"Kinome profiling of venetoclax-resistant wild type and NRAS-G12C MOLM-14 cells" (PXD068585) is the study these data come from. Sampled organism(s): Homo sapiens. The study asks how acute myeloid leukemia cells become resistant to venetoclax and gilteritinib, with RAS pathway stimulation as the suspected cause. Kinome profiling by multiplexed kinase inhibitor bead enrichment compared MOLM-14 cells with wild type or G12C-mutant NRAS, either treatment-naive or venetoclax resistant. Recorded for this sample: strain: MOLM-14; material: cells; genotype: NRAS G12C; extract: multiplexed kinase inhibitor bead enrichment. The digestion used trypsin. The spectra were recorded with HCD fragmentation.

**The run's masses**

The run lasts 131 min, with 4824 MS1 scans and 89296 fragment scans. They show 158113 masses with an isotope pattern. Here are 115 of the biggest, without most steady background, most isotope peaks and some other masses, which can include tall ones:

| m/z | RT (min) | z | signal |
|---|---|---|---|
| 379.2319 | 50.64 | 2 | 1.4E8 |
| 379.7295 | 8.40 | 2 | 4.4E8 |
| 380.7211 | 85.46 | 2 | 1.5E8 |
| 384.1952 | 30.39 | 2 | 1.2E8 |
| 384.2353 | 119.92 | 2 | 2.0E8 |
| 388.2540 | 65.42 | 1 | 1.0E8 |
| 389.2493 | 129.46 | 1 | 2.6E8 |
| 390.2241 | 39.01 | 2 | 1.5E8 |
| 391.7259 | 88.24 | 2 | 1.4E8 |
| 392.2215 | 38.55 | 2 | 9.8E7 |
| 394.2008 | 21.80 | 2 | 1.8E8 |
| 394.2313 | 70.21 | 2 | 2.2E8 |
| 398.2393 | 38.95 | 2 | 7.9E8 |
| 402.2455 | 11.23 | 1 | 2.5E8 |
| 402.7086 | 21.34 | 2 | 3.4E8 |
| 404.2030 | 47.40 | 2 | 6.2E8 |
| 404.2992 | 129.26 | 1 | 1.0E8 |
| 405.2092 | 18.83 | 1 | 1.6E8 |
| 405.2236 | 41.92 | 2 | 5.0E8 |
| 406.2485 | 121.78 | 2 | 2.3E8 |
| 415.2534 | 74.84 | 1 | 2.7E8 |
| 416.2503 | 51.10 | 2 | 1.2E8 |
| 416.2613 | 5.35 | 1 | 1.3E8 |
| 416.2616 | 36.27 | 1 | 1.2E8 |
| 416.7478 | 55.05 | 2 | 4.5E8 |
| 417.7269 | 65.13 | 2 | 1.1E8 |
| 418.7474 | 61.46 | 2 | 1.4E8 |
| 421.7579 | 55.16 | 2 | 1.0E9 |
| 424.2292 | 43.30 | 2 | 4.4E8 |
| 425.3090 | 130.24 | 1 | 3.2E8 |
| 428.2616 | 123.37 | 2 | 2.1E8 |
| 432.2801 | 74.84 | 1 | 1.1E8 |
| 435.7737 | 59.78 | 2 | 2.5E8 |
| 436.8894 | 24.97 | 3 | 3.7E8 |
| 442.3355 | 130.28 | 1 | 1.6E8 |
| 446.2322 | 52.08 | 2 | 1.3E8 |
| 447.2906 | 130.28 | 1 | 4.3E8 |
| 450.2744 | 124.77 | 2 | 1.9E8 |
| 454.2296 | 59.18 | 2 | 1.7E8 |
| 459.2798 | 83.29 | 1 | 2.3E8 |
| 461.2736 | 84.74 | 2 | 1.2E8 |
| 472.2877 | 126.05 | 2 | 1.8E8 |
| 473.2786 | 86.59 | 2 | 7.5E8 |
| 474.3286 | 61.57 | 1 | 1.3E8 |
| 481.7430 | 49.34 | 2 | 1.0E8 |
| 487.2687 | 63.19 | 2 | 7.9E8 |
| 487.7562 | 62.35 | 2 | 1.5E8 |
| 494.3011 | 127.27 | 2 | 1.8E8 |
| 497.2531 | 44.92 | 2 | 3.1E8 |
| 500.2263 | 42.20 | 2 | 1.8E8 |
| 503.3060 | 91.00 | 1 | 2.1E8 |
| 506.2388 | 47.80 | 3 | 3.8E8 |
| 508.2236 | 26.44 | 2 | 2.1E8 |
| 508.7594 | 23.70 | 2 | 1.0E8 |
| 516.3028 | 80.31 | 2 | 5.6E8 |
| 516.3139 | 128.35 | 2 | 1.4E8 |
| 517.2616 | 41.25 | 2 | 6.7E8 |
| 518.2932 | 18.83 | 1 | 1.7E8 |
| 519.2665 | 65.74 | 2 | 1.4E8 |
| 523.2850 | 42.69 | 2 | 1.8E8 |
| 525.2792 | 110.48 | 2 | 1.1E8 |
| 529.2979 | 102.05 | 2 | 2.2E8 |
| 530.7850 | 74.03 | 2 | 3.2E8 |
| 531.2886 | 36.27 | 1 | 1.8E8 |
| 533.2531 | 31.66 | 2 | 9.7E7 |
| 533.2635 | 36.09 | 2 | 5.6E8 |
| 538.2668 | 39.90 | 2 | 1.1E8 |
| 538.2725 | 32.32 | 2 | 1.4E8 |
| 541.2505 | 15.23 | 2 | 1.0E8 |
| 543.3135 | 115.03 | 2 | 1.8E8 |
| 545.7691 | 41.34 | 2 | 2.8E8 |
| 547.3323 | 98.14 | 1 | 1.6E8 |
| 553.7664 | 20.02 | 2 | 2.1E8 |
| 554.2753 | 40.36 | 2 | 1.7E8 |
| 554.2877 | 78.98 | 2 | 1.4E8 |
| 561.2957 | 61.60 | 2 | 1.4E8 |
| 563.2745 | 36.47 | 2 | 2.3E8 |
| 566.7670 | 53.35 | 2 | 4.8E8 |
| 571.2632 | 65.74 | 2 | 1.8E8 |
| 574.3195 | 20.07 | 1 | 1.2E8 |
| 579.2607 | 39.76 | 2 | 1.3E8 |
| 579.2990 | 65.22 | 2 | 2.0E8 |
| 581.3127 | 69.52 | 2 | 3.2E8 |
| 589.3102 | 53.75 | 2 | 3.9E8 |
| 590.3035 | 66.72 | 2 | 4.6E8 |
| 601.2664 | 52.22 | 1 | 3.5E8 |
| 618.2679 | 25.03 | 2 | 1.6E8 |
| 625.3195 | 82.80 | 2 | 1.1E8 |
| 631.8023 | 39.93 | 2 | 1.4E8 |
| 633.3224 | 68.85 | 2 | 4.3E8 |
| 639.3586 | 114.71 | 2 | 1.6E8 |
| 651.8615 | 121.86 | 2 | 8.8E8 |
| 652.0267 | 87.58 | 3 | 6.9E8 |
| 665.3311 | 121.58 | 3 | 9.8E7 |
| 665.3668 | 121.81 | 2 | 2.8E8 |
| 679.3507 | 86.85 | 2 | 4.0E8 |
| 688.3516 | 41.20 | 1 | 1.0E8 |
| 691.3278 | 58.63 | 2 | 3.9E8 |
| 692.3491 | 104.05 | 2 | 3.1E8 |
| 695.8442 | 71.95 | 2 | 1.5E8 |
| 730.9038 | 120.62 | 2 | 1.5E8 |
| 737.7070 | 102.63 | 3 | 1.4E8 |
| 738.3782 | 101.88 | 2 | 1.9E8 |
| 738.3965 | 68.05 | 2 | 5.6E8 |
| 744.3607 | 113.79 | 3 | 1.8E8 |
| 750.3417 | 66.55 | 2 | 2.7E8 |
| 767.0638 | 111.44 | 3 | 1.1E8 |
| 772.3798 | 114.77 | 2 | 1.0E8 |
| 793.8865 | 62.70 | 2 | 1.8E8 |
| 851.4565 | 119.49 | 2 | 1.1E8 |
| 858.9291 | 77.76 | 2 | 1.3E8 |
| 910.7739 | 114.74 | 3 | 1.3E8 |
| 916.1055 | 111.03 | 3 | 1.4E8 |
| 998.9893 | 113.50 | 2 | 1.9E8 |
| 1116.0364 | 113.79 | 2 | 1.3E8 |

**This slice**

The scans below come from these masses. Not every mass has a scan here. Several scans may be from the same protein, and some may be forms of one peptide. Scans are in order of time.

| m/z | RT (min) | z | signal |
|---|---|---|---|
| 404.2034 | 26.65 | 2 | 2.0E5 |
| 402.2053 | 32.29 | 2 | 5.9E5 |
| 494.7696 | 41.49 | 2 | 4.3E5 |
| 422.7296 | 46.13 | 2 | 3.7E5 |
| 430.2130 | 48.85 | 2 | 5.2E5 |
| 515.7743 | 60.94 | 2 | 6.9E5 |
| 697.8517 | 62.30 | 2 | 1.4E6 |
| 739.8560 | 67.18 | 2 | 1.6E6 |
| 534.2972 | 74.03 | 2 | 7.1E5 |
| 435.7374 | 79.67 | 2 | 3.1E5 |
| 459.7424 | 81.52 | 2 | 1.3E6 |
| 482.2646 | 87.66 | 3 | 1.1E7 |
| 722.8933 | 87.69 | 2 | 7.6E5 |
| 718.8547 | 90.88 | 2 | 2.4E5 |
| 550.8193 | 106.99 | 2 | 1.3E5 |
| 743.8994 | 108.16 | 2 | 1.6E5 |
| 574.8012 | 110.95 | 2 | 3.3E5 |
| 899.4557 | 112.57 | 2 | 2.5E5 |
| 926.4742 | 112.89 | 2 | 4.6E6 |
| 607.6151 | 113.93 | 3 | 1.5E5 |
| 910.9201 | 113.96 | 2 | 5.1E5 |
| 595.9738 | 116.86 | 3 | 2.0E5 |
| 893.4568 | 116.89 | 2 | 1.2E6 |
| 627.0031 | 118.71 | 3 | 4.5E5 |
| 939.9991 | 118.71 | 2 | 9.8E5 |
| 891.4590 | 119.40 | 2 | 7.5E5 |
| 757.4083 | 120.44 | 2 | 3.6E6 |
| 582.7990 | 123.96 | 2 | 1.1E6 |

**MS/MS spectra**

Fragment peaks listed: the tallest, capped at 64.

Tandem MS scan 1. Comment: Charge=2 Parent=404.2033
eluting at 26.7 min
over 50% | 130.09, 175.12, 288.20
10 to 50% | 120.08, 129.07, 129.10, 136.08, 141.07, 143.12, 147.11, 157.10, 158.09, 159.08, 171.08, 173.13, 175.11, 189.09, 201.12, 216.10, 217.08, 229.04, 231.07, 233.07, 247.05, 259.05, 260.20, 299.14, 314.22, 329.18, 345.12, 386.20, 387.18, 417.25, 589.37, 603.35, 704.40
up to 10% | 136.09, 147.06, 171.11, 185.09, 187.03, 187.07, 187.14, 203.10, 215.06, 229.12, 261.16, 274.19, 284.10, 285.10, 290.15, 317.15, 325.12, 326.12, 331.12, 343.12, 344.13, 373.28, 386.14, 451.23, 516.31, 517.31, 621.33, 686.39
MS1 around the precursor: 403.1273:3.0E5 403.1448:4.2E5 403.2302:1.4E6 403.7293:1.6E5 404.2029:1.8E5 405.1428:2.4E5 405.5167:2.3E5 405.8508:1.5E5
Sequence: ADAVW[Trp->Kynurenin]NK
Reliability: tentative, 40%
Identified fragments:
* 130.09 = y1-NH3
* 147.11 = y1
* 129.10 = y1-H2O
* 159.08 = a2
* 261.16 = y2
* 187.07 = b2
* 451.23 = y3
* 621.33 = y5

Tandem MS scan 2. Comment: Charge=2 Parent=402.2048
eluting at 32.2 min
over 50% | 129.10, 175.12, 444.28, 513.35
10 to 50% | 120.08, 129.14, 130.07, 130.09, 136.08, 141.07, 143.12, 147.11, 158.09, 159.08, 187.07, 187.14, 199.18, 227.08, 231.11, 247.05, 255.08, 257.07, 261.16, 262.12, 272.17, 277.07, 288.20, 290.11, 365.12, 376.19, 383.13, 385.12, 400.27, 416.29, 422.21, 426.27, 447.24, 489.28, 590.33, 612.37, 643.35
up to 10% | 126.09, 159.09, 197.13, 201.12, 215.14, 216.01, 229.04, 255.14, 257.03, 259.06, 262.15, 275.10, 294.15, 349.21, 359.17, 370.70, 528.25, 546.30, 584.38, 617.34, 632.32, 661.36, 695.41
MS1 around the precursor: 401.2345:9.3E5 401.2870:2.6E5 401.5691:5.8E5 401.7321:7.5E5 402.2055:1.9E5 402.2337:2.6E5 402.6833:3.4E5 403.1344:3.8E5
Sequence: ADAVWNK
Reliability: fairly confident, 90%
Identified fragments:
* 129.10 = y1-H2O
* 147.11 = y1
* 187.07 = b2
* 130.09 = y1-NH3
* 159.08 = a2
* 447.24 = y3
* 261.16 = y2
* 159.09 = imm. W
* 617.34 = y5
* 546.30 = y4

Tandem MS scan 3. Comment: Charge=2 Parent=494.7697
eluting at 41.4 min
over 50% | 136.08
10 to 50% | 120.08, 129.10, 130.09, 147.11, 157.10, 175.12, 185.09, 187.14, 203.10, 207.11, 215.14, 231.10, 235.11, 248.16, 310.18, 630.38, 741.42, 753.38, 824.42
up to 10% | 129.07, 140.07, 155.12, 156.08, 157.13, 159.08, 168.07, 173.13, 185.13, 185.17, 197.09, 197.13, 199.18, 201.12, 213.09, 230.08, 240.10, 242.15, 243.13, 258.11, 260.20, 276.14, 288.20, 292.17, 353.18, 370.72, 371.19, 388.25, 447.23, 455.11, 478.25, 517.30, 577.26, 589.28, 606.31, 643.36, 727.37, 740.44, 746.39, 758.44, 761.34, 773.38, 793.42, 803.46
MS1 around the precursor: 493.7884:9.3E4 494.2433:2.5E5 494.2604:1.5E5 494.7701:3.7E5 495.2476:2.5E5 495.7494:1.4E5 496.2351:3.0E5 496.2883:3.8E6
Sequence: TEQLEQLK
Reliability: confident, 99%
Identified fragments:
* 129.10 = y1-H2O
* 147.11 = y1
* 203.10 = a2
* 231.10 = b2
* 130.09 = y1-NH3
* 824.42 = b7-H2O
* 630.38 = y5
* 741.42 = y6-NH3
* 758.44 = y6
* 260.20 = y2
* 517.30 = y4
* 371.19 = internal EQL
* 388.25 = y3
* 213.09 = b2-H2O
* 740.44 = y6-H2O
* 353.18 = internal EQL-H2O
* 370.72 = y6-H2O++

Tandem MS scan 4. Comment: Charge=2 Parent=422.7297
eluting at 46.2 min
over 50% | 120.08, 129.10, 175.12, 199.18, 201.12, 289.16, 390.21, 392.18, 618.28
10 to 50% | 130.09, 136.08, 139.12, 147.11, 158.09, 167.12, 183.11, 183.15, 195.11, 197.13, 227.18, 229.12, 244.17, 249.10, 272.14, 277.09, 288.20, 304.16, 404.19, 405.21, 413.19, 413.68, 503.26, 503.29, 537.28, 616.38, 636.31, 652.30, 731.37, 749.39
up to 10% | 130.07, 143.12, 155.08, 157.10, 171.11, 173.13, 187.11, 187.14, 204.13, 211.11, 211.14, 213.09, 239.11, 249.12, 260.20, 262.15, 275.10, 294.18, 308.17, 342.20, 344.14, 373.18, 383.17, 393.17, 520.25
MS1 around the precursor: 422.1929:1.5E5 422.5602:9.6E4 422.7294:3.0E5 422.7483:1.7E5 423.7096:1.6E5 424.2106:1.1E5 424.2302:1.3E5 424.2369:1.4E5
Sequence: LLDVDNR
Reliability: confident, 99%
Identified fragments:
* 289.16 = y2
* 199.18 = a2
* 175.12 = y1
* 618.28 = y5
* 503.26 = y4
* 404.19 = y3
* 731.37 = y6
* 227.18 = b2
* 158.09 = y1-NH3
* 272.14 = y2-NH3
* 342.20 = b3

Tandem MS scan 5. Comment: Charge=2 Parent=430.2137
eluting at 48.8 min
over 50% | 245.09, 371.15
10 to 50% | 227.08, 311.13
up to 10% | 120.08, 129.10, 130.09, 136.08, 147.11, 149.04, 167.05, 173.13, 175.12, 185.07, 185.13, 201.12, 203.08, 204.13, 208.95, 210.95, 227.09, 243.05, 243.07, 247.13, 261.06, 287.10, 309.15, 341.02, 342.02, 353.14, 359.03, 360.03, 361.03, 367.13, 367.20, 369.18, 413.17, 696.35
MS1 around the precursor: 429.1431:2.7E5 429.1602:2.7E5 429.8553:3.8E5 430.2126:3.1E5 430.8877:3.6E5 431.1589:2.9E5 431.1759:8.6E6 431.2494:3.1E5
Sequence: YSLEYGK
Reliability: leaning, 70%
Identified fragments:
* 136.08 = imm. Y
* 129.10 = y1-H2O
* 147.11 = y1
* 130.09 = y1-NH3
* 367.20 = y3
* 696.35 = y6
* 204.13 = y2

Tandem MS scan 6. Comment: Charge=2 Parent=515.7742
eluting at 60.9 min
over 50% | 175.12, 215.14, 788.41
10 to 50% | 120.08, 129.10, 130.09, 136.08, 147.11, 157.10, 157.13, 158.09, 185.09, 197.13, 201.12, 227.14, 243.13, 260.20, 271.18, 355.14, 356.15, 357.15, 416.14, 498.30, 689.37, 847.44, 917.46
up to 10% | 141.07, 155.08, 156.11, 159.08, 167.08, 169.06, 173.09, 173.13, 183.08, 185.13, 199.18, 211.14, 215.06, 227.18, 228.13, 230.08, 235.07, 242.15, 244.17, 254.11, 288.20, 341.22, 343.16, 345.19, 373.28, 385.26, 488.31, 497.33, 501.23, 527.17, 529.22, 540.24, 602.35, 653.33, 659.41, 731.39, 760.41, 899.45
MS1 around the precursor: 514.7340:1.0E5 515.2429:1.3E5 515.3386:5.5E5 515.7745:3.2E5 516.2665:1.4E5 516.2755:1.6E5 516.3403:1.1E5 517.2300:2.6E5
Sequence: LEGENDLLK
Reliability: confident, 99%
Identified fragments:
* 215.14 = a2
* 788.41 = y7
* 129.10 = y1-H2O
* 147.11 = y1
* 917.46 = y8
* 243.13 = b2
* 130.09 = y1-NH3
* 260.20 = y2
* 416.14 = internal GEND
* 899.45 = y8-H2O
* 343.16 = internal NDL
* 602.35 = y5
* 373.28 = y3
* 488.31 = y4
* 731.39 = y6

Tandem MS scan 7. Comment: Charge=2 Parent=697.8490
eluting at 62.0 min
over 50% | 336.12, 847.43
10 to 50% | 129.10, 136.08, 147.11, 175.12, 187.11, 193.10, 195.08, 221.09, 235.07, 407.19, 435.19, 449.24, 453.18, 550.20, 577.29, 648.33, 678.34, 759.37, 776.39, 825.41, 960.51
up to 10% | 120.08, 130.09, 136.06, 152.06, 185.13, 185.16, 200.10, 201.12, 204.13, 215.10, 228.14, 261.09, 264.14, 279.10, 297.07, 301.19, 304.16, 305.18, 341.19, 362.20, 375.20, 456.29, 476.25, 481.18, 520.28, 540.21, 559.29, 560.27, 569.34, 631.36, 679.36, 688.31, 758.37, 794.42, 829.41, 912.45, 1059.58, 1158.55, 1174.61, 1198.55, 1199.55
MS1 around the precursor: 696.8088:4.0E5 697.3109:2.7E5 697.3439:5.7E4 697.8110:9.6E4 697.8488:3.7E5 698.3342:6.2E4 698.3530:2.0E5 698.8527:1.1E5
Sequence: GYDVIAQAQSGTGK
Reliability: confident, 99%
Identified fragments:
* 336.12 = b3
* 847.43 = y9
* 193.10 = a2
* 960.51 = y10
* 221.09 = b2
* 648.33 = y7
* 449.24 = y5
* 136.08 = imm. Y
* 407.19 = a4
* 187.11 = y2-NH3
* 435.19 = b4
* 577.29 = y6
* 776.39 = y8
* 129.10 = y1-H2O
* 759.37 = y8-NH3
* 147.11 = y1
* 204.13 = y2
* 362.20 = y4
* 1059.58 = y11
* 560.27 = y6-NH3
* 200.10 = internal AQ
* 1174.61 = y12
* 215.10 = internal DV
* 279.10 = internal YD
* 829.41 = y9-H2O
* 758.37 = y8-H2O
* 130.09 = y1-NH3
* 305.18 = y3
* 559.29 = y6-H2O
* 185.13 = internal IA

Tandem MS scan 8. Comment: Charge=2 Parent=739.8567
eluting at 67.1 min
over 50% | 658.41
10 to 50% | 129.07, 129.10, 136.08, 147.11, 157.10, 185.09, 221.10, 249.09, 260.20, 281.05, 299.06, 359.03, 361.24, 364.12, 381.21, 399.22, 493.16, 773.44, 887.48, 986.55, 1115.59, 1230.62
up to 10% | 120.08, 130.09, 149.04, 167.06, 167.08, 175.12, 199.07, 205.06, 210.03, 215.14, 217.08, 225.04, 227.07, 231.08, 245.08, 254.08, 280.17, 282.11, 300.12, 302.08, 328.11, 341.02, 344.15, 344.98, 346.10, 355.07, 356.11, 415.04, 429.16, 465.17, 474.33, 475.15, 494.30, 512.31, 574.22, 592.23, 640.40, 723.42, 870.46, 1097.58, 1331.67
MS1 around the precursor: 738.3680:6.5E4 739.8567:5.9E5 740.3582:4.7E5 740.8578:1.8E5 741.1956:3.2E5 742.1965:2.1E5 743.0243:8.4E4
Sequence: M[Oxidation]TDEVNDPSLTIK
Reliability: confident, 99%
Identified fragments:
* 658.41 = y6
* 887.48 = y8
* 249.09 = b2
* 493.16 = b4
* 986.55 = y9
* 147.11 = y1
* 361.24 = y3
* 1230.62 = y11
* 221.10 = a2
* 364.12 = b3
* 773.44 = y7
* 1115.59 = y10
* 129.10 = y1-H2O
* 260.20 = y2
* 185.09 = b2-CH4SO
* 399.22 = internal PSLT
* 130.09 = y1-NH3
* 475.15 = b4-H2O
* 429.16 = b4-CH4SO
* 199.07 = internal TD-H2O
* 231.08 = b2-H2O
* 245.08 = internal DE
* 300.12 = b3-CH4SO
* 346.10 = b3-H2O
* 870.46 = y8-NH3
* 474.33 = y4
* 640.40 = y6-H2O
* 592.23 = b5
* 1097.58 = y10-H2O
* 1331.67 = y12
* 574.22 = b5-H2O
* 215.14 = internal LT
* 465.17 = a4
* 217.08 = internal TD
* 227.07 = internal DE-H2O
* 512.31 = internal PSLTI
* 344.15 = internal DEV

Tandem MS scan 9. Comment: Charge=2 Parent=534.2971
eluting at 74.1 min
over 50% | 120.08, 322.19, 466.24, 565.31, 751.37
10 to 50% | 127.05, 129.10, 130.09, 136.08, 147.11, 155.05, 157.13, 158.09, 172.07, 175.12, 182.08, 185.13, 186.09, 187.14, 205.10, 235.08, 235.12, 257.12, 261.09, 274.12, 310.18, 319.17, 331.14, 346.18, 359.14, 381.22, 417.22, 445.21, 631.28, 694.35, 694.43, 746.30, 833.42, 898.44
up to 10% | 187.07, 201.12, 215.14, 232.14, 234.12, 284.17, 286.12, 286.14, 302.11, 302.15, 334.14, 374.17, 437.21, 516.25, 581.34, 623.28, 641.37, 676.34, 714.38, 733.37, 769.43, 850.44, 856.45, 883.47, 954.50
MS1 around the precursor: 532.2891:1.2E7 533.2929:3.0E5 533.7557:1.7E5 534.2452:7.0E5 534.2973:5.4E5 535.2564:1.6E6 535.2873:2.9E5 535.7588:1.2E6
Sequence: LANQFAIYK
Reliability: fairly confident, 90%
Identified fragments:
* 120.08 = imm. F
* 136.08 = imm. Y
* 147.11 = y1
* 129.10 = y1-H2O
* 157.13 = a2
* 185.13 = b2
* 130.09 = y1-NH3
* 310.18 = y2
* 954.50 = y8
* 883.47 = y7
* 641.37 = y5

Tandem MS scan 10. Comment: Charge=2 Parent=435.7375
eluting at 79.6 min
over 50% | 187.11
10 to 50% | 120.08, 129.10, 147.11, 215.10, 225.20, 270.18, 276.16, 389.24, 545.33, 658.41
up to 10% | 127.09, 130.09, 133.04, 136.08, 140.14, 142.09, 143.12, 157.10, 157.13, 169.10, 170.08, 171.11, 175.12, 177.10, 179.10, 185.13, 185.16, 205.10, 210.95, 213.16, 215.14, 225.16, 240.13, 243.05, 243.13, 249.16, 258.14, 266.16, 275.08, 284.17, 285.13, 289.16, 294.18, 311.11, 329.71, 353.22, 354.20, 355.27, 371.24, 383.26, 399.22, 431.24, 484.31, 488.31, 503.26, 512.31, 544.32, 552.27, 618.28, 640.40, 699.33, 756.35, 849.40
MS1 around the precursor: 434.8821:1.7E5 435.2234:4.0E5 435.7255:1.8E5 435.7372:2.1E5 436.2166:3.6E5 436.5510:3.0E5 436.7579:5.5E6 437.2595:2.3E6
Sequence: [Delta:H(2)C(2)]-LLDVDNR
Reliability: tentative, 40%
Identified fragments:
* 225.20 = a2
* 618.28 = y5
* 289.16 = y2
* 175.12 = y1
* 503.26 = y4

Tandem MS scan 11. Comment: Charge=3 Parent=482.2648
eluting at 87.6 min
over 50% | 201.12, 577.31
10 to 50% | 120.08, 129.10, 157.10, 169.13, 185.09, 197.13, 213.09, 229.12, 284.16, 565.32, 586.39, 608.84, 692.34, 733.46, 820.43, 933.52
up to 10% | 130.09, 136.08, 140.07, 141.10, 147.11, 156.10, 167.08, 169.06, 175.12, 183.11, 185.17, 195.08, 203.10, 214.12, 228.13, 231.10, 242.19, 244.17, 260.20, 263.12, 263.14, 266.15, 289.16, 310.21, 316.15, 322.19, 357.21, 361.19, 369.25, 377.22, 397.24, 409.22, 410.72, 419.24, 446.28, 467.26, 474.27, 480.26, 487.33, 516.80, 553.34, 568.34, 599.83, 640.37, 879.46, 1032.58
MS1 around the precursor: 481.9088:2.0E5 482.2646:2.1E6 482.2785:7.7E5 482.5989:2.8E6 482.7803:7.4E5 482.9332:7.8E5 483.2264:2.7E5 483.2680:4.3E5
Sequence: DISPVLKDPASFR
Reliability: confident, 99%
Identified fragments:
* 201.12 = a2
* 577.31 = y5
* 185.09 = internal SP
* 933.52 = y8
* 692.34 = y6
* 284.16 = internal SPV
* 169.13 = internal PV-CO
* 820.43 = y7
* 229.12 = b2
* 608.84 = y11++
* 120.08 = imm. F
* 197.13 = internal PV
* 157.10 = internal SP-CO
* 213.09 = internal DP
* 565.32 = y10++
* 409.22 = y3
* 175.12 = y1
* 242.19 = internal LK
* 1032.58 = y9
* 467.26 = y8++
* 289.16 = y5++
* 480.26 = y4
* 167.08 = internal SP-H2O
* 397.24 = internal ISPV
* 266.15 = internal SPV-H2O
* 377.22 = y10+++
* 516.80 = y9++
* 310.21 = internal PVL
* 410.72 = y7++
* 357.21 = internal LKD
* 553.34 = internal PVLKD
* 316.15 = b3
* 599.83 = y11-H2O++
* 322.19 = y2

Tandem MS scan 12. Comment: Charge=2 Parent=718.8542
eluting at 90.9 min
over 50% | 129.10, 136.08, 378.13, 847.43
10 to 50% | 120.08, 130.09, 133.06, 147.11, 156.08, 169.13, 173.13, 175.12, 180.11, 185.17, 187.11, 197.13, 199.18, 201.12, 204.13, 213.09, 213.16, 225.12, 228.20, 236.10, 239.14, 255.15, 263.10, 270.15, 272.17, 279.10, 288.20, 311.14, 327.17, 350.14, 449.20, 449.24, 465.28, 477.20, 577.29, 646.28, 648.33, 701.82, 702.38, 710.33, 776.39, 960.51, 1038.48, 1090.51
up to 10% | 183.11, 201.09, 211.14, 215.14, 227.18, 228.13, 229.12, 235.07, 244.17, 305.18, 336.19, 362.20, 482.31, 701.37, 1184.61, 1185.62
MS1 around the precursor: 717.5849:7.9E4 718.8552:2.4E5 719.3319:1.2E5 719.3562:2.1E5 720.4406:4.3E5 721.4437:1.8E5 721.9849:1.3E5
Compared with scan 7, this peptide measures about 42.01 Da heavier. Shared peaks include scan 7's y3, y4, y5, y6, y7, y8, y9 and y10. Moved by the same mass: scan 7's b2 to 263.10, b3 to 378.13, b4 to 477.20.
Sequence: [Acetyl]-GYDVIAQAQSGTGK
Reliability: fairly confident, 90%
Identified fragments:
* 378.13 = b3
* 136.08 = imm. Y
* 129.10 = y1-H2O
* 847.43 = y9
* 477.20 = b4
* 279.10 = internal YD
* 960.51 = y10
* 263.10 = b2
* 648.33 = y7
* 147.11 = y1
* 449.20 = a4
* 449.24 = y5
* 204.13 = y2
* 130.09 = y1-NH3
* 187.11 = y2-NH3
* 185.17 = internal VI-CO
* 577.29 = y6
* 213.16 = internal VI
* 350.14 = a3
* 776.39 = y8
* 362.20 = y4
* 305.18 = y3

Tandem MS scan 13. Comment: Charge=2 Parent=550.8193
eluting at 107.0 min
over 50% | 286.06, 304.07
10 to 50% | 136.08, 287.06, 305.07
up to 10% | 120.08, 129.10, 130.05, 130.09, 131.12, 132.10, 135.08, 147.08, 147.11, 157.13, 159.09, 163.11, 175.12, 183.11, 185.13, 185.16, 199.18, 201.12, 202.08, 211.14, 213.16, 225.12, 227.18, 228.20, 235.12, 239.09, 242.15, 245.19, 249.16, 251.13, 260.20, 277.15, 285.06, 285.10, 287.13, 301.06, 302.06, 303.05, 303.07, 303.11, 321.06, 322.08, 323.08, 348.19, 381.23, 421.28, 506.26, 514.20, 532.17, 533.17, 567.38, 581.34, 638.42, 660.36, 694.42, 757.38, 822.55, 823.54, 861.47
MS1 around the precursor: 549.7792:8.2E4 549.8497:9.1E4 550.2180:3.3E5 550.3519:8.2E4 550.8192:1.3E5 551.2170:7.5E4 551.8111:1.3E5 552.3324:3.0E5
Sequence: LNSNTQVVLL
Reliability: tentative, 50%
Identified fragments:
* 245.19 = y2
* 227.18 = y2-H2O
* 132.10 = y1
* 757.38 = b7

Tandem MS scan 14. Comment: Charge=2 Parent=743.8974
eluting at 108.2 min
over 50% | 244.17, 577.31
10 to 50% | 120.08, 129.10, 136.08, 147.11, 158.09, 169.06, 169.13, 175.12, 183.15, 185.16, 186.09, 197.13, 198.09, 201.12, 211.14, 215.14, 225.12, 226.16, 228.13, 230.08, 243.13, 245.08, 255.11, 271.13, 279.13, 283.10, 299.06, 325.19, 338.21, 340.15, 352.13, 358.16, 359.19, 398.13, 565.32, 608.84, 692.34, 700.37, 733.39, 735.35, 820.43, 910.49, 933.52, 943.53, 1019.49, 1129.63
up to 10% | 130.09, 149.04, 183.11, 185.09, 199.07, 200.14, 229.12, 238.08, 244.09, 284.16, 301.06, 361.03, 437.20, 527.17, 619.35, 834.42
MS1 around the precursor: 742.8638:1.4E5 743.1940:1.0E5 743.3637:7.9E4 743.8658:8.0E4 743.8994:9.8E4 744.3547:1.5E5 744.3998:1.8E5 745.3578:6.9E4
Relative to scan 11, this peptide measures about 42.01 Da heavier. Recurring here: scan 11's y1, y5, y6, y7, y8, y10++ and y11++. Moved by the same mass: scan 11's b2 to 271.13, b3 to 358.16.
Sequence: [Acetyl]-DISPVLKDPASFR
Reliability: leaning, 70%
Identified fragments:
* 577.31 = y5
* 175.12 = y1
* 120.08 = imm. F
* 1129.63 = y10
* 565.32 = y10++
* 271.13 = b2
* 933.52 = y8
* 820.43 = y7
* 692.34 = y6
* 243.13 = a2
* 158.09 = y1-NH3
* 340.15 = b3-H2O
* 608.84 = y11++
* 910.49 = b8
* 358.16 = b3
* 284.16 = internal SPV
* 437.20 = b4-H2O

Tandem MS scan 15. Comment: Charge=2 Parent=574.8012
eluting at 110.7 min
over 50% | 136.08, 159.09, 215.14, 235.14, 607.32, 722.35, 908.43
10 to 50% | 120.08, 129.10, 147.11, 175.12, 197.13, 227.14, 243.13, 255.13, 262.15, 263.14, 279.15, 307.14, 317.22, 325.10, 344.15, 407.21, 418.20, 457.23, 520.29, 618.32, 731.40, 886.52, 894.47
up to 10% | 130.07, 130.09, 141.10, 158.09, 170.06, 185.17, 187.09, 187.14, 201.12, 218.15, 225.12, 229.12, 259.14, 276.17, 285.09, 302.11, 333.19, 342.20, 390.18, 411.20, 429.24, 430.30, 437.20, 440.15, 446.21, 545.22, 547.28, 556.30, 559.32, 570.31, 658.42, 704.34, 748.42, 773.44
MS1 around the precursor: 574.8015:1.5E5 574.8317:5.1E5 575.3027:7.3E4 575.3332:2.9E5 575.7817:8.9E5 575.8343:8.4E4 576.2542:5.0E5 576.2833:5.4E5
Sequence: [Delta:H(2)C(2)]-IDYIAGLDSR
Reliability: fairly confident, 85%
Identified fragments:
* 136.08 = imm. Y
* 255.13 = b2
* 175.12 = y1
* 262.15 = y2
* 618.32 = y6
* 227.14 = a2
* 731.40 = y7
* 894.47 = y8
* 418.20 = b3
* 547.28 = y5
* 158.09 = y1-NH3

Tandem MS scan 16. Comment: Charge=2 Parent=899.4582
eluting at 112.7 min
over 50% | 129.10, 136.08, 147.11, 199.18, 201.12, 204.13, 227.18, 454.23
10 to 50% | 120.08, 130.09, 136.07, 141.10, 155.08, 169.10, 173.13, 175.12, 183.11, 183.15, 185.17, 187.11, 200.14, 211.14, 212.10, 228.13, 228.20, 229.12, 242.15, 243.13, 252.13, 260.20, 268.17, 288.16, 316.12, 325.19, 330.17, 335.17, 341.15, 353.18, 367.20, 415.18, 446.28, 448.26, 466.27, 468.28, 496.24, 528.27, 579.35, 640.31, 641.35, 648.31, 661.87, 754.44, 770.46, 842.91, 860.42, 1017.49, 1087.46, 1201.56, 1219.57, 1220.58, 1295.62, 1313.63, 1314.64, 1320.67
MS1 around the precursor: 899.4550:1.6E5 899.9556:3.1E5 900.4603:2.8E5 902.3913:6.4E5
Sequence: LPGPTLW[Oxidation]ASYSLEYGK
Reliability: fairly confident, 90%
Identified fragments:
* 136.08 = imm. Y
* 204.13 = y2
* 129.10 = y1-H2O
* 147.11 = y1
* 367.20 = y3
* 183.15 = a2
* 842.91 = y15++
* 1201.56 = y10-H2O
* 466.27 = b5
* 1017.49 = y9
* 211.14 = b2
* 448.26 = b5-H2O
* 1220.58 = y10 13C
* 353.18 = internal PGPT
* 187.11 = y2-NH3
* 130.09 = y1-NH3
* 268.17 = b3
* 1314.64 = y11-H2O
* 496.24 = y4
* 252.13 = internal PGP
* 1219.57 = y10
* 330.17 = internal SLE
* 579.35 = b6

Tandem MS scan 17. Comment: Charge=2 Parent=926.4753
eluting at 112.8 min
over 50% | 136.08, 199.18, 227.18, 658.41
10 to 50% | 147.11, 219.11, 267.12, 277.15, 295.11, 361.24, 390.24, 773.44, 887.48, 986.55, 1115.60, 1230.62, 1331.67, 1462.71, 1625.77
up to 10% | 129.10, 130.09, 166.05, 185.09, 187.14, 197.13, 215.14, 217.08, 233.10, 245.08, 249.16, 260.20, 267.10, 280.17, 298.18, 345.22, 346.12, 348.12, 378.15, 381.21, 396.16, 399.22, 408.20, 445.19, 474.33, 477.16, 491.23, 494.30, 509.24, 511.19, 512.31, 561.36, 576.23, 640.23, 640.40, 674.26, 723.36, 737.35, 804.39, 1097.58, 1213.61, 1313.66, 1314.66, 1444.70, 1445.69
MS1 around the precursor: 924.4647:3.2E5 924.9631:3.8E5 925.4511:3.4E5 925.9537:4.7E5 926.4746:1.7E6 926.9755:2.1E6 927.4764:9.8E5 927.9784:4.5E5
Against scan 8, this peptide measures about 373.24 Da heavier. The peaks in common include scan 8's y4, y6, y7, y8, y9, y10, y11 and y12. Moved by the same mass: that scan's b3 to 737.35 (b6 here).
Sequence: ILYMTDEVNDPSLTIK
Reliability: confident, 99%
Identified fragments:
* 658.41 = y6
* 227.18 = b2
* 136.08 = imm. Y
* 199.18 = a2
* 390.24 = b3
* 1331.67 = y12
* 887.48 = y8
* 267.12 = internal YM-CO
* 1230.62 = y11
* 986.55 = y9
* 1462.71 = y13
* 361.24 = y3
* 1115.60 = y10
* 295.11 = internal YM
* 1625.77 = y14
* 277.15 = internal LY
* 147.11 = y1
* 773.44 = y7
* 260.20 = y2
* 249.16 = internal LY-CO
* 346.12 = internal TDE
* 477.16 = internal MTDE
* 396.16 = internal YMT
* 129.10 = y1-H2O
* 640.40 = y6-H2O
* 399.22 = internal PSLT
* 474.33 = y4
* 217.08 = internal TD
* 197.13 = internal LT-H2O
* 378.15 = internal YMT-H2O
* 130.09 = y1-NH3
* 511.19 = internal YMTD
* 298.18 = internal PSL
* 1314.66 = y12-H2O 13C
* 512.31 = internal PSLTI
* 280.17 = internal PSL-H2O
* 245.08 = internal DE
* 1097.58 = y10-H2O
* 445.19 = internal TDEV
* 215.14 = internal LT
* 1445.69 = y13-NH3
* 561.36 = y5
* 233.10 = internal MT
* 1313.66 = y12-H2O
* 187.14 = internal LT-CO
* 1444.70 = y13-H2O
* 348.12 = internal MTD
* 408.20 = internal LYM
* 509.24 = internal LYMT
* 804.39 = y14-H2O++
* 737.35 = b6
* 185.09 = internal PS

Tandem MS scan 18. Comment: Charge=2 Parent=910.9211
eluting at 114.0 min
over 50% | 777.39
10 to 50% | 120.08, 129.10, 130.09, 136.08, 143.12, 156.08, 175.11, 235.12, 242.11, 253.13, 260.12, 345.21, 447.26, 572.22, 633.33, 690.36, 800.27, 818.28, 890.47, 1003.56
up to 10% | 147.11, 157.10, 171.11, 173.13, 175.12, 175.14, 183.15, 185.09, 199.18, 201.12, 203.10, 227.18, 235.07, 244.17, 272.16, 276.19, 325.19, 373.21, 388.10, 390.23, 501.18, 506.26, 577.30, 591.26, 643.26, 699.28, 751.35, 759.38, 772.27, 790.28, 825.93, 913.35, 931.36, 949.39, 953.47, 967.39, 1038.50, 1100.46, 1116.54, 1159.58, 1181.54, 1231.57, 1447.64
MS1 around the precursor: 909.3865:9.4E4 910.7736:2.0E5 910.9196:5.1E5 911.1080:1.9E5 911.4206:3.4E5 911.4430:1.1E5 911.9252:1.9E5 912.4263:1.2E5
Sequence: LLM[Oxidation]SEDYFTQAMEVK
Reliability: fairly confident, 90%
Identified fragments:
* 136.08 = imm. Y
* 120.08 = imm. F
* 130.09 = y1-NH3
* 129.10 = y1-H2O
* 147.11 = y1
* 227.18 = b2
* 199.18 = a2
* 1447.64 = y12
* 1116.54 = y9
* 1231.57 = y10
* 953.47 = y8
* 577.30 = y5
* 506.26 = y4

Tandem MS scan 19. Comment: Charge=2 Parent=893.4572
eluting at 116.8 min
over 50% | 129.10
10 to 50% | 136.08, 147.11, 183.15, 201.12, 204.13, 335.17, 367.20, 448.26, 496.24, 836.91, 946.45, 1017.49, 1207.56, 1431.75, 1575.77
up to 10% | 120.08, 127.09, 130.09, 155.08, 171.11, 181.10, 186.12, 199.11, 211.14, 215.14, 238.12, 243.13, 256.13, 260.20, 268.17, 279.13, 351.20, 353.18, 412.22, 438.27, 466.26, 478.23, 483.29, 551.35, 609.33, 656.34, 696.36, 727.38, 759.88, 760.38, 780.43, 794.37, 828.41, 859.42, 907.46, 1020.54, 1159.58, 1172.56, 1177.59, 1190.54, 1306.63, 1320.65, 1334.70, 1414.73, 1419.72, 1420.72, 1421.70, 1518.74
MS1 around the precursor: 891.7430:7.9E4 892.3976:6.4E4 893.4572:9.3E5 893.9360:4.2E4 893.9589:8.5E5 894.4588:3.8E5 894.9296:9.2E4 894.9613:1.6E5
Against scan 16, this peptide measures about 12.00 Da lighter. Recurring here: that scan's b2, b3, b5, y1, y2, y3, y4 and y9. Shifted by that mass, divided by the ion's charge: that scan's y10 to 1207.56, y15++ to 836.91.
Sequence: LPGPTLW[Trp->Kynurenin]ASYSLEYGK
Reliability: fairly confident, 90%
Identified fragments:
* 129.10 = y1-H2O
* 367.20 = y3
* 204.13 = y2
* 136.08 = imm. Y
* 1207.56 = y10
* 836.91 = y15++
* 147.11 = y1
* 1017.49 = y9
* 183.15 = a2
* 946.45 = y8
* 1575.77 = y14
* 448.26 = b5-H2O
* 496.24 = y4
* 201.12 = internal SL
* 211.14 = b2
* 696.36 = y6
* 466.26 = b5
* 130.09 = y1-NH3
* 155.08 = internal PG
* 186.12 = y2-H2O
* 256.13 = internal GPT
* 1320.65 = y11
* 656.34 = internal PGPTLW[Trp->Kynurenin]
* 353.18 = internal PGPT
* 760.38 = y13++ 13C
* 859.42 = y7
* 438.27 = a5
* 1159.58 = b11-H2O
* 1190.54 = y10-NH3
* 478.23 = y4-H2O
* 759.88 = y13++
* 1177.59 = b11
* 609.33 = y5
* 171.11 = internal PT-CO
* 199.11 = internal PT
* 238.12 = internal GPT-H2O
* 268.17 = b3
* 1421.70 = y12
* 127.09 = internal PG-CO
* 181.10 = internal PT-H2O
* 215.14 = internal TL
* 243.13 = internal LE
* 1420.72 = b13 13C
* 1419.72 = b13
* 1518.74 = y13

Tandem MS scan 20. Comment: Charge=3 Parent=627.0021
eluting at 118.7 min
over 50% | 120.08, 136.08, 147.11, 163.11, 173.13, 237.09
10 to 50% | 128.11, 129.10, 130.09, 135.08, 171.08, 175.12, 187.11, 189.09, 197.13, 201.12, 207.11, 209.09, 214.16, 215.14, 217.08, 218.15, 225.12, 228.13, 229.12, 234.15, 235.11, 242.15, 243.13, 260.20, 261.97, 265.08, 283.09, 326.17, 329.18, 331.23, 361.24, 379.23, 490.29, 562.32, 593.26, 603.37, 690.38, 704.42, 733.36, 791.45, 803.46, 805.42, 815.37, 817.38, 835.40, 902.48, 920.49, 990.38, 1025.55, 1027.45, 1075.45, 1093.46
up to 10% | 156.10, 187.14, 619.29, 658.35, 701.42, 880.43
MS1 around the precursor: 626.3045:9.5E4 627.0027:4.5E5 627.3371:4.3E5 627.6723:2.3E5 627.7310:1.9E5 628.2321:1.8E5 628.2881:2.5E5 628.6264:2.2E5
Sequence: TVQLTSSELESTLETLK
Reliability: confident, 99%
Identified fragments:
* 173.13 = a2
* 147.11 = y1
* 791.45 = y7
* 129.10 = y1-H2O
* 201.12 = b2
* 920.49 = y8
* 329.18 = b3
* 490.29 = y4
* 130.09 = y1-NH3
* 603.37 = y5
* 704.42 = y6
* 361.24 = y3
* 902.48 = y8-H2O
* 260.20 = y2

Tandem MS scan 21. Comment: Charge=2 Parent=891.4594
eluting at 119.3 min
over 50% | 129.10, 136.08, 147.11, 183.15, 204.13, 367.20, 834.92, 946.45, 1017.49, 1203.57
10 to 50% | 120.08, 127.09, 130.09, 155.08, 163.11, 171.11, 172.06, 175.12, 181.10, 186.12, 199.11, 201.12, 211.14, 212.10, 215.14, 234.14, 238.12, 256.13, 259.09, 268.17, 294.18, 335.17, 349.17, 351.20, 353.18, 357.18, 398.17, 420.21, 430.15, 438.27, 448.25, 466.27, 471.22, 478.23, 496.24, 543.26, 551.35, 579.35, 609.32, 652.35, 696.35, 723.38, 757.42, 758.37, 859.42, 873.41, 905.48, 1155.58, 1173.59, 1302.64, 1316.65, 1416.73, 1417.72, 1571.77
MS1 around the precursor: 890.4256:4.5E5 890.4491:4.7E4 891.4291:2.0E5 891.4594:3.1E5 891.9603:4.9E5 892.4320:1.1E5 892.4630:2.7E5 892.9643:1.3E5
Compared with scan 19, the neutral mass is about 4.00 Da lighter. Recurring here: that scan's y2, y3, y4, y5, y6, y7, y8 and y9. Shifted by that mass, divided by the ion's charge: scan 19's b11 to 1173.59, y10 to 1203.57, y11 to 1316.65, y14 to 1571.77, y15++ to 834.92.
Sequence: LPGPTLWASYSLEYGK
Reliability: confident, 99%
Identified fragments:
* 367.20 = y3
* 1203.57 = y10
* 204.13 = y2
* 1017.49 = y9
* 136.08 = imm. Y
* 129.10 = y1-H2O
* 834.92 = y15++
* 147.11 = y1
* 183.15 = a2
* 946.45 = y8
* 448.25 = b5-H2O
* 1571.77 = y14
* 496.24 = y4
* 466.27 = b5
* 211.14 = b2
* 1316.65 = y11
* 155.08 = internal PG
* 130.09 = y1-NH3
* 696.35 = y6
* 859.42 = y7
* 438.27 = a5
* 186.12 = y2-H2O
* 1155.58 = b11-H2O
* 652.35 = internal PGPTLW
* 256.13 = internal GPT
* 353.18 = internal PGPT
* 268.17 = b3
* 199.11 = internal PT
* 551.35 = a6
* 127.09 = internal PG-CO
* 238.12 = internal GPT-H2O
* 579.35 = b6
* 171.11 = internal PT-CO
* 1173.59 = b11
* 201.12 = internal SL
* 181.10 = internal PT-H2O
* 478.23 = y4-H2O
* 905.48 = b9-H2O
* 215.14 = internal TL
* 609.32 = y5

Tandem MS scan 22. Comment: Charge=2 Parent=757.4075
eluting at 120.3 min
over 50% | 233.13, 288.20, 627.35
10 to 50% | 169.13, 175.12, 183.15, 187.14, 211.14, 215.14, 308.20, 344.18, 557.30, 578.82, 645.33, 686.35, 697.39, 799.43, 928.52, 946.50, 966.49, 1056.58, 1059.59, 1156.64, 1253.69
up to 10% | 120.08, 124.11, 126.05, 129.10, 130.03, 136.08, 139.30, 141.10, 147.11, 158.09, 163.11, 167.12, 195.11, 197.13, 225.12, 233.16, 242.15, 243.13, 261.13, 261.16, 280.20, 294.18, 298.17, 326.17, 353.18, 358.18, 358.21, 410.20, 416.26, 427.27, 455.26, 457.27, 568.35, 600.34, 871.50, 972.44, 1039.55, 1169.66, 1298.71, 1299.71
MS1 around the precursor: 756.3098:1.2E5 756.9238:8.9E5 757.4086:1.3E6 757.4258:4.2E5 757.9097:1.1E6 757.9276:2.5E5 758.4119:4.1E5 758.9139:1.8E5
Sequence: M[Oxidation]LPPLFLEPGDLR
Reliability: confident, 99%
Identified fragments:
* 627.35 = y11++
* 288.20 = y2
* 233.13 = a2
* 1253.69 = y11
* 1156.64 = y10
* 557.30 = y5
* 215.14 = internal LE-CO
* 946.50 = y8
* 799.43 = y7
* 175.12 = y1
* 686.35 = y6
* 697.39 = internal PPLFLE
* 1059.59 = y9
* 211.14 = internal LP
* 578.82 = y10++
* 308.20 = internal LPP
* 183.15 = internal LP-CO
* 261.13 = b2
* 358.18 = b3
* 294.18 = b3-CH4SO
* 120.08 = imm. F
* 455.26 = internal PPLF
* 243.13 = internal LE
* 197.13 = b2-CH4SO
* 358.21 = internal PLF
* 568.35 = internal PPLFL
* 600.34 = internal PLFLE
* 225.12 = internal LE-H2O
* 195.11 = internal PP
* 158.09 = y1-NH3
* 167.12 = internal PP-CO
* 261.16 = internal LF
* 233.16 = internal LF-CO

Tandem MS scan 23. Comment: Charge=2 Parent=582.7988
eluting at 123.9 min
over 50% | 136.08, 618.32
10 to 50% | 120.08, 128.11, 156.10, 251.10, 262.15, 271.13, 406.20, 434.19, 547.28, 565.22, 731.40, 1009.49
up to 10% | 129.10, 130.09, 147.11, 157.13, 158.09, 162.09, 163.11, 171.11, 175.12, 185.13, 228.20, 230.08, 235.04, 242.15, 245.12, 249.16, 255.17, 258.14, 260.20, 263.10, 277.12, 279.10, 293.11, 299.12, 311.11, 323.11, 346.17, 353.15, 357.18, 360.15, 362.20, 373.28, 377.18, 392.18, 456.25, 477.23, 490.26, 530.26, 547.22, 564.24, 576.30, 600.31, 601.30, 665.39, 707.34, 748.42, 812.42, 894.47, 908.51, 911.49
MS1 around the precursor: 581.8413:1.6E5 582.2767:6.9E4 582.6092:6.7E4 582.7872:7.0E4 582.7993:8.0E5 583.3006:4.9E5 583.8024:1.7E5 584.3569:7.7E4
Relative to scan 15, the neutral mass is about 16.00 Da heavier. Recurring here: that scan's y1, y2, y7 and y8. Moved by the same mass: that scan's b2 to 271.13, b3 to 434.19.
Sequence: [Acetyl]-IDYIAGLDSR
Reliability: fairly confident, 90%
Identified fragments:
* 136.08 = imm. Y
* 262.15 = y2
* 731.40 = y7
* 128.11 = a1
* 271.13 = b2
* 434.19 = b3
* 156.10 = b1
* 251.10 = internal DY-CO
* 406.20 = a3
* 1009.49 = y9
* 894.47 = y8
* 279.10 = internal DY
* 377.18 = y3
* 175.12 = y1
* 360.15 = y3-NH3
* 490.26 = y4
* 245.12 = y2-NH3
* 158.09 = y1-NH3
* 392.18 = internal DYI
* 601.30 = y6-NH3
* 171.11 = internal GL
* 242.15 = internal IAG
* 600.31 = b5-H2O
* 157.13 = internal IA-CO
* 530.26 = y5-NH3
* 357.18 = internal AGLD
* 185.13 = internal IA

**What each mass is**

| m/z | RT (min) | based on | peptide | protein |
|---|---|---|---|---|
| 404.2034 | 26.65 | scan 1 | ADAVW[Trp->Kynurenin]NK (only a guess) | LRPPRC, if the peptide is right |
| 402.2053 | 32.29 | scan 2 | ADAVWNK | LRPPRC |
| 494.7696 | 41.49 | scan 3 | TEQLEQLK | CALCOCO2 |
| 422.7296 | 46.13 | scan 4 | LLDVDNR | MT-CO2 |
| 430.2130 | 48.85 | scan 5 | YSLEYGK (uncertain) | APRT, if the peptide is right |
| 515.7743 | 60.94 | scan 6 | LEGENDLLK | CALCOCO2 |
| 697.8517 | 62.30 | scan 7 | GYDVIAQAQSGTGK | EIF4A1 (or a close relative) |
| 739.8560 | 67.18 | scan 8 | M[Oxidation]TDEVNDPSLTIK | MT-CO2 |
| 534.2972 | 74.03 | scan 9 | LANQFAIYK | LRPPRC |
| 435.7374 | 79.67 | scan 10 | [Delta:H(2)C(2)]-LLDVDNR (only a guess) | MT-CO2, if the peptide is right |
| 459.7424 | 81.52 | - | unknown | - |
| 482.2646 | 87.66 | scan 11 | DISPVLKDPASFR | APRT |
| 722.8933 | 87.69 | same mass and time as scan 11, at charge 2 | DISPVLKDPASFR | APRT |
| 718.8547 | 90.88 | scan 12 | [Acetyl]-GYDVIAQAQSGTGK | EIF4A1 (or a close relative) |
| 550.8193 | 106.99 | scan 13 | LNSNTQVVLL (uncertain) | EIF4A1, if the peptide is right |
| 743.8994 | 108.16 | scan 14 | [Acetyl]-DISPVLKDPASFR (uncertain) | APRT, if the peptide is right |
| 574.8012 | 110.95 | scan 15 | [Delta:H(2)C(2)]-IDYIAGLDSR | APRT |
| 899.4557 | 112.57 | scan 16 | LPGPTLW[Oxidation]ASYSLEYGK | APRT |
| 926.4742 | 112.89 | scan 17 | ILYMTDEVNDPSLTIK | MT-CO2 |
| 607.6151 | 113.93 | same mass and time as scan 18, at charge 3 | LLM[Oxidation]SEDYFTQAMEVK | LRPPRC |
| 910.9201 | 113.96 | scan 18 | LLM[Oxidation]SEDYFTQAMEVK | LRPPRC |
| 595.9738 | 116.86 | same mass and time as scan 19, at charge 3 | LPGPTLW[Trp->Kynurenin]ASYSLEYGK | APRT |
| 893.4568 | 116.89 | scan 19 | LPGPTLW[Trp->Kynurenin]ASYSLEYGK | APRT |
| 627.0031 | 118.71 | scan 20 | TVQLTSSELESTLETLK | LRPPRC |
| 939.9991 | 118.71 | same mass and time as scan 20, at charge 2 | TVQLTSSELESTLETLK | LRPPRC |
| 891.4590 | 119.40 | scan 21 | LPGPTLWASYSLEYGK | APRT |
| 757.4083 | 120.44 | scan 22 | M[Oxidation]LPPLFLEPGDLR | MT-CO2 |
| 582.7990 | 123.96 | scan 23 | [Acetyl]-IDYIAGLDSR | APRT |

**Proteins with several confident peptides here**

- Scans 2, 9, 18 and 20: 4 peptides of Leucine-rich PPR motif-containing protein, mitochondrial (LRPPRC, P42704). These scans cover residues 656-672, 974-980, 1076-1090 and 1244-1252 of its 1394 residues. Scan 1 may belong here too.
- Scans 3 and 6: 2 peptides of Calcium-binding and coiled-coil domain-containing protein 2 (CALCOCO2, Q13137). These scans cover residues 255-262 and 331-339 of its 446 residues.
- Scans 4, 8, 17 and 22: 4 peptides of Cytochrome c oxidase subunit 2 (MT-CO2, P00403). These scans cover residues 83-98 and 122-141 of its 227 residues. Scan 10 may belong here too.
- Scans 11, 15, 16, 19, 21 and 23: 3 peptides of Adenine phosphoribosyltransferase (APRT, P07741). These scans cover residues 28-40, 58-67 and 92-107 of its 180 residues. Scans 5 and 14 may belong here too.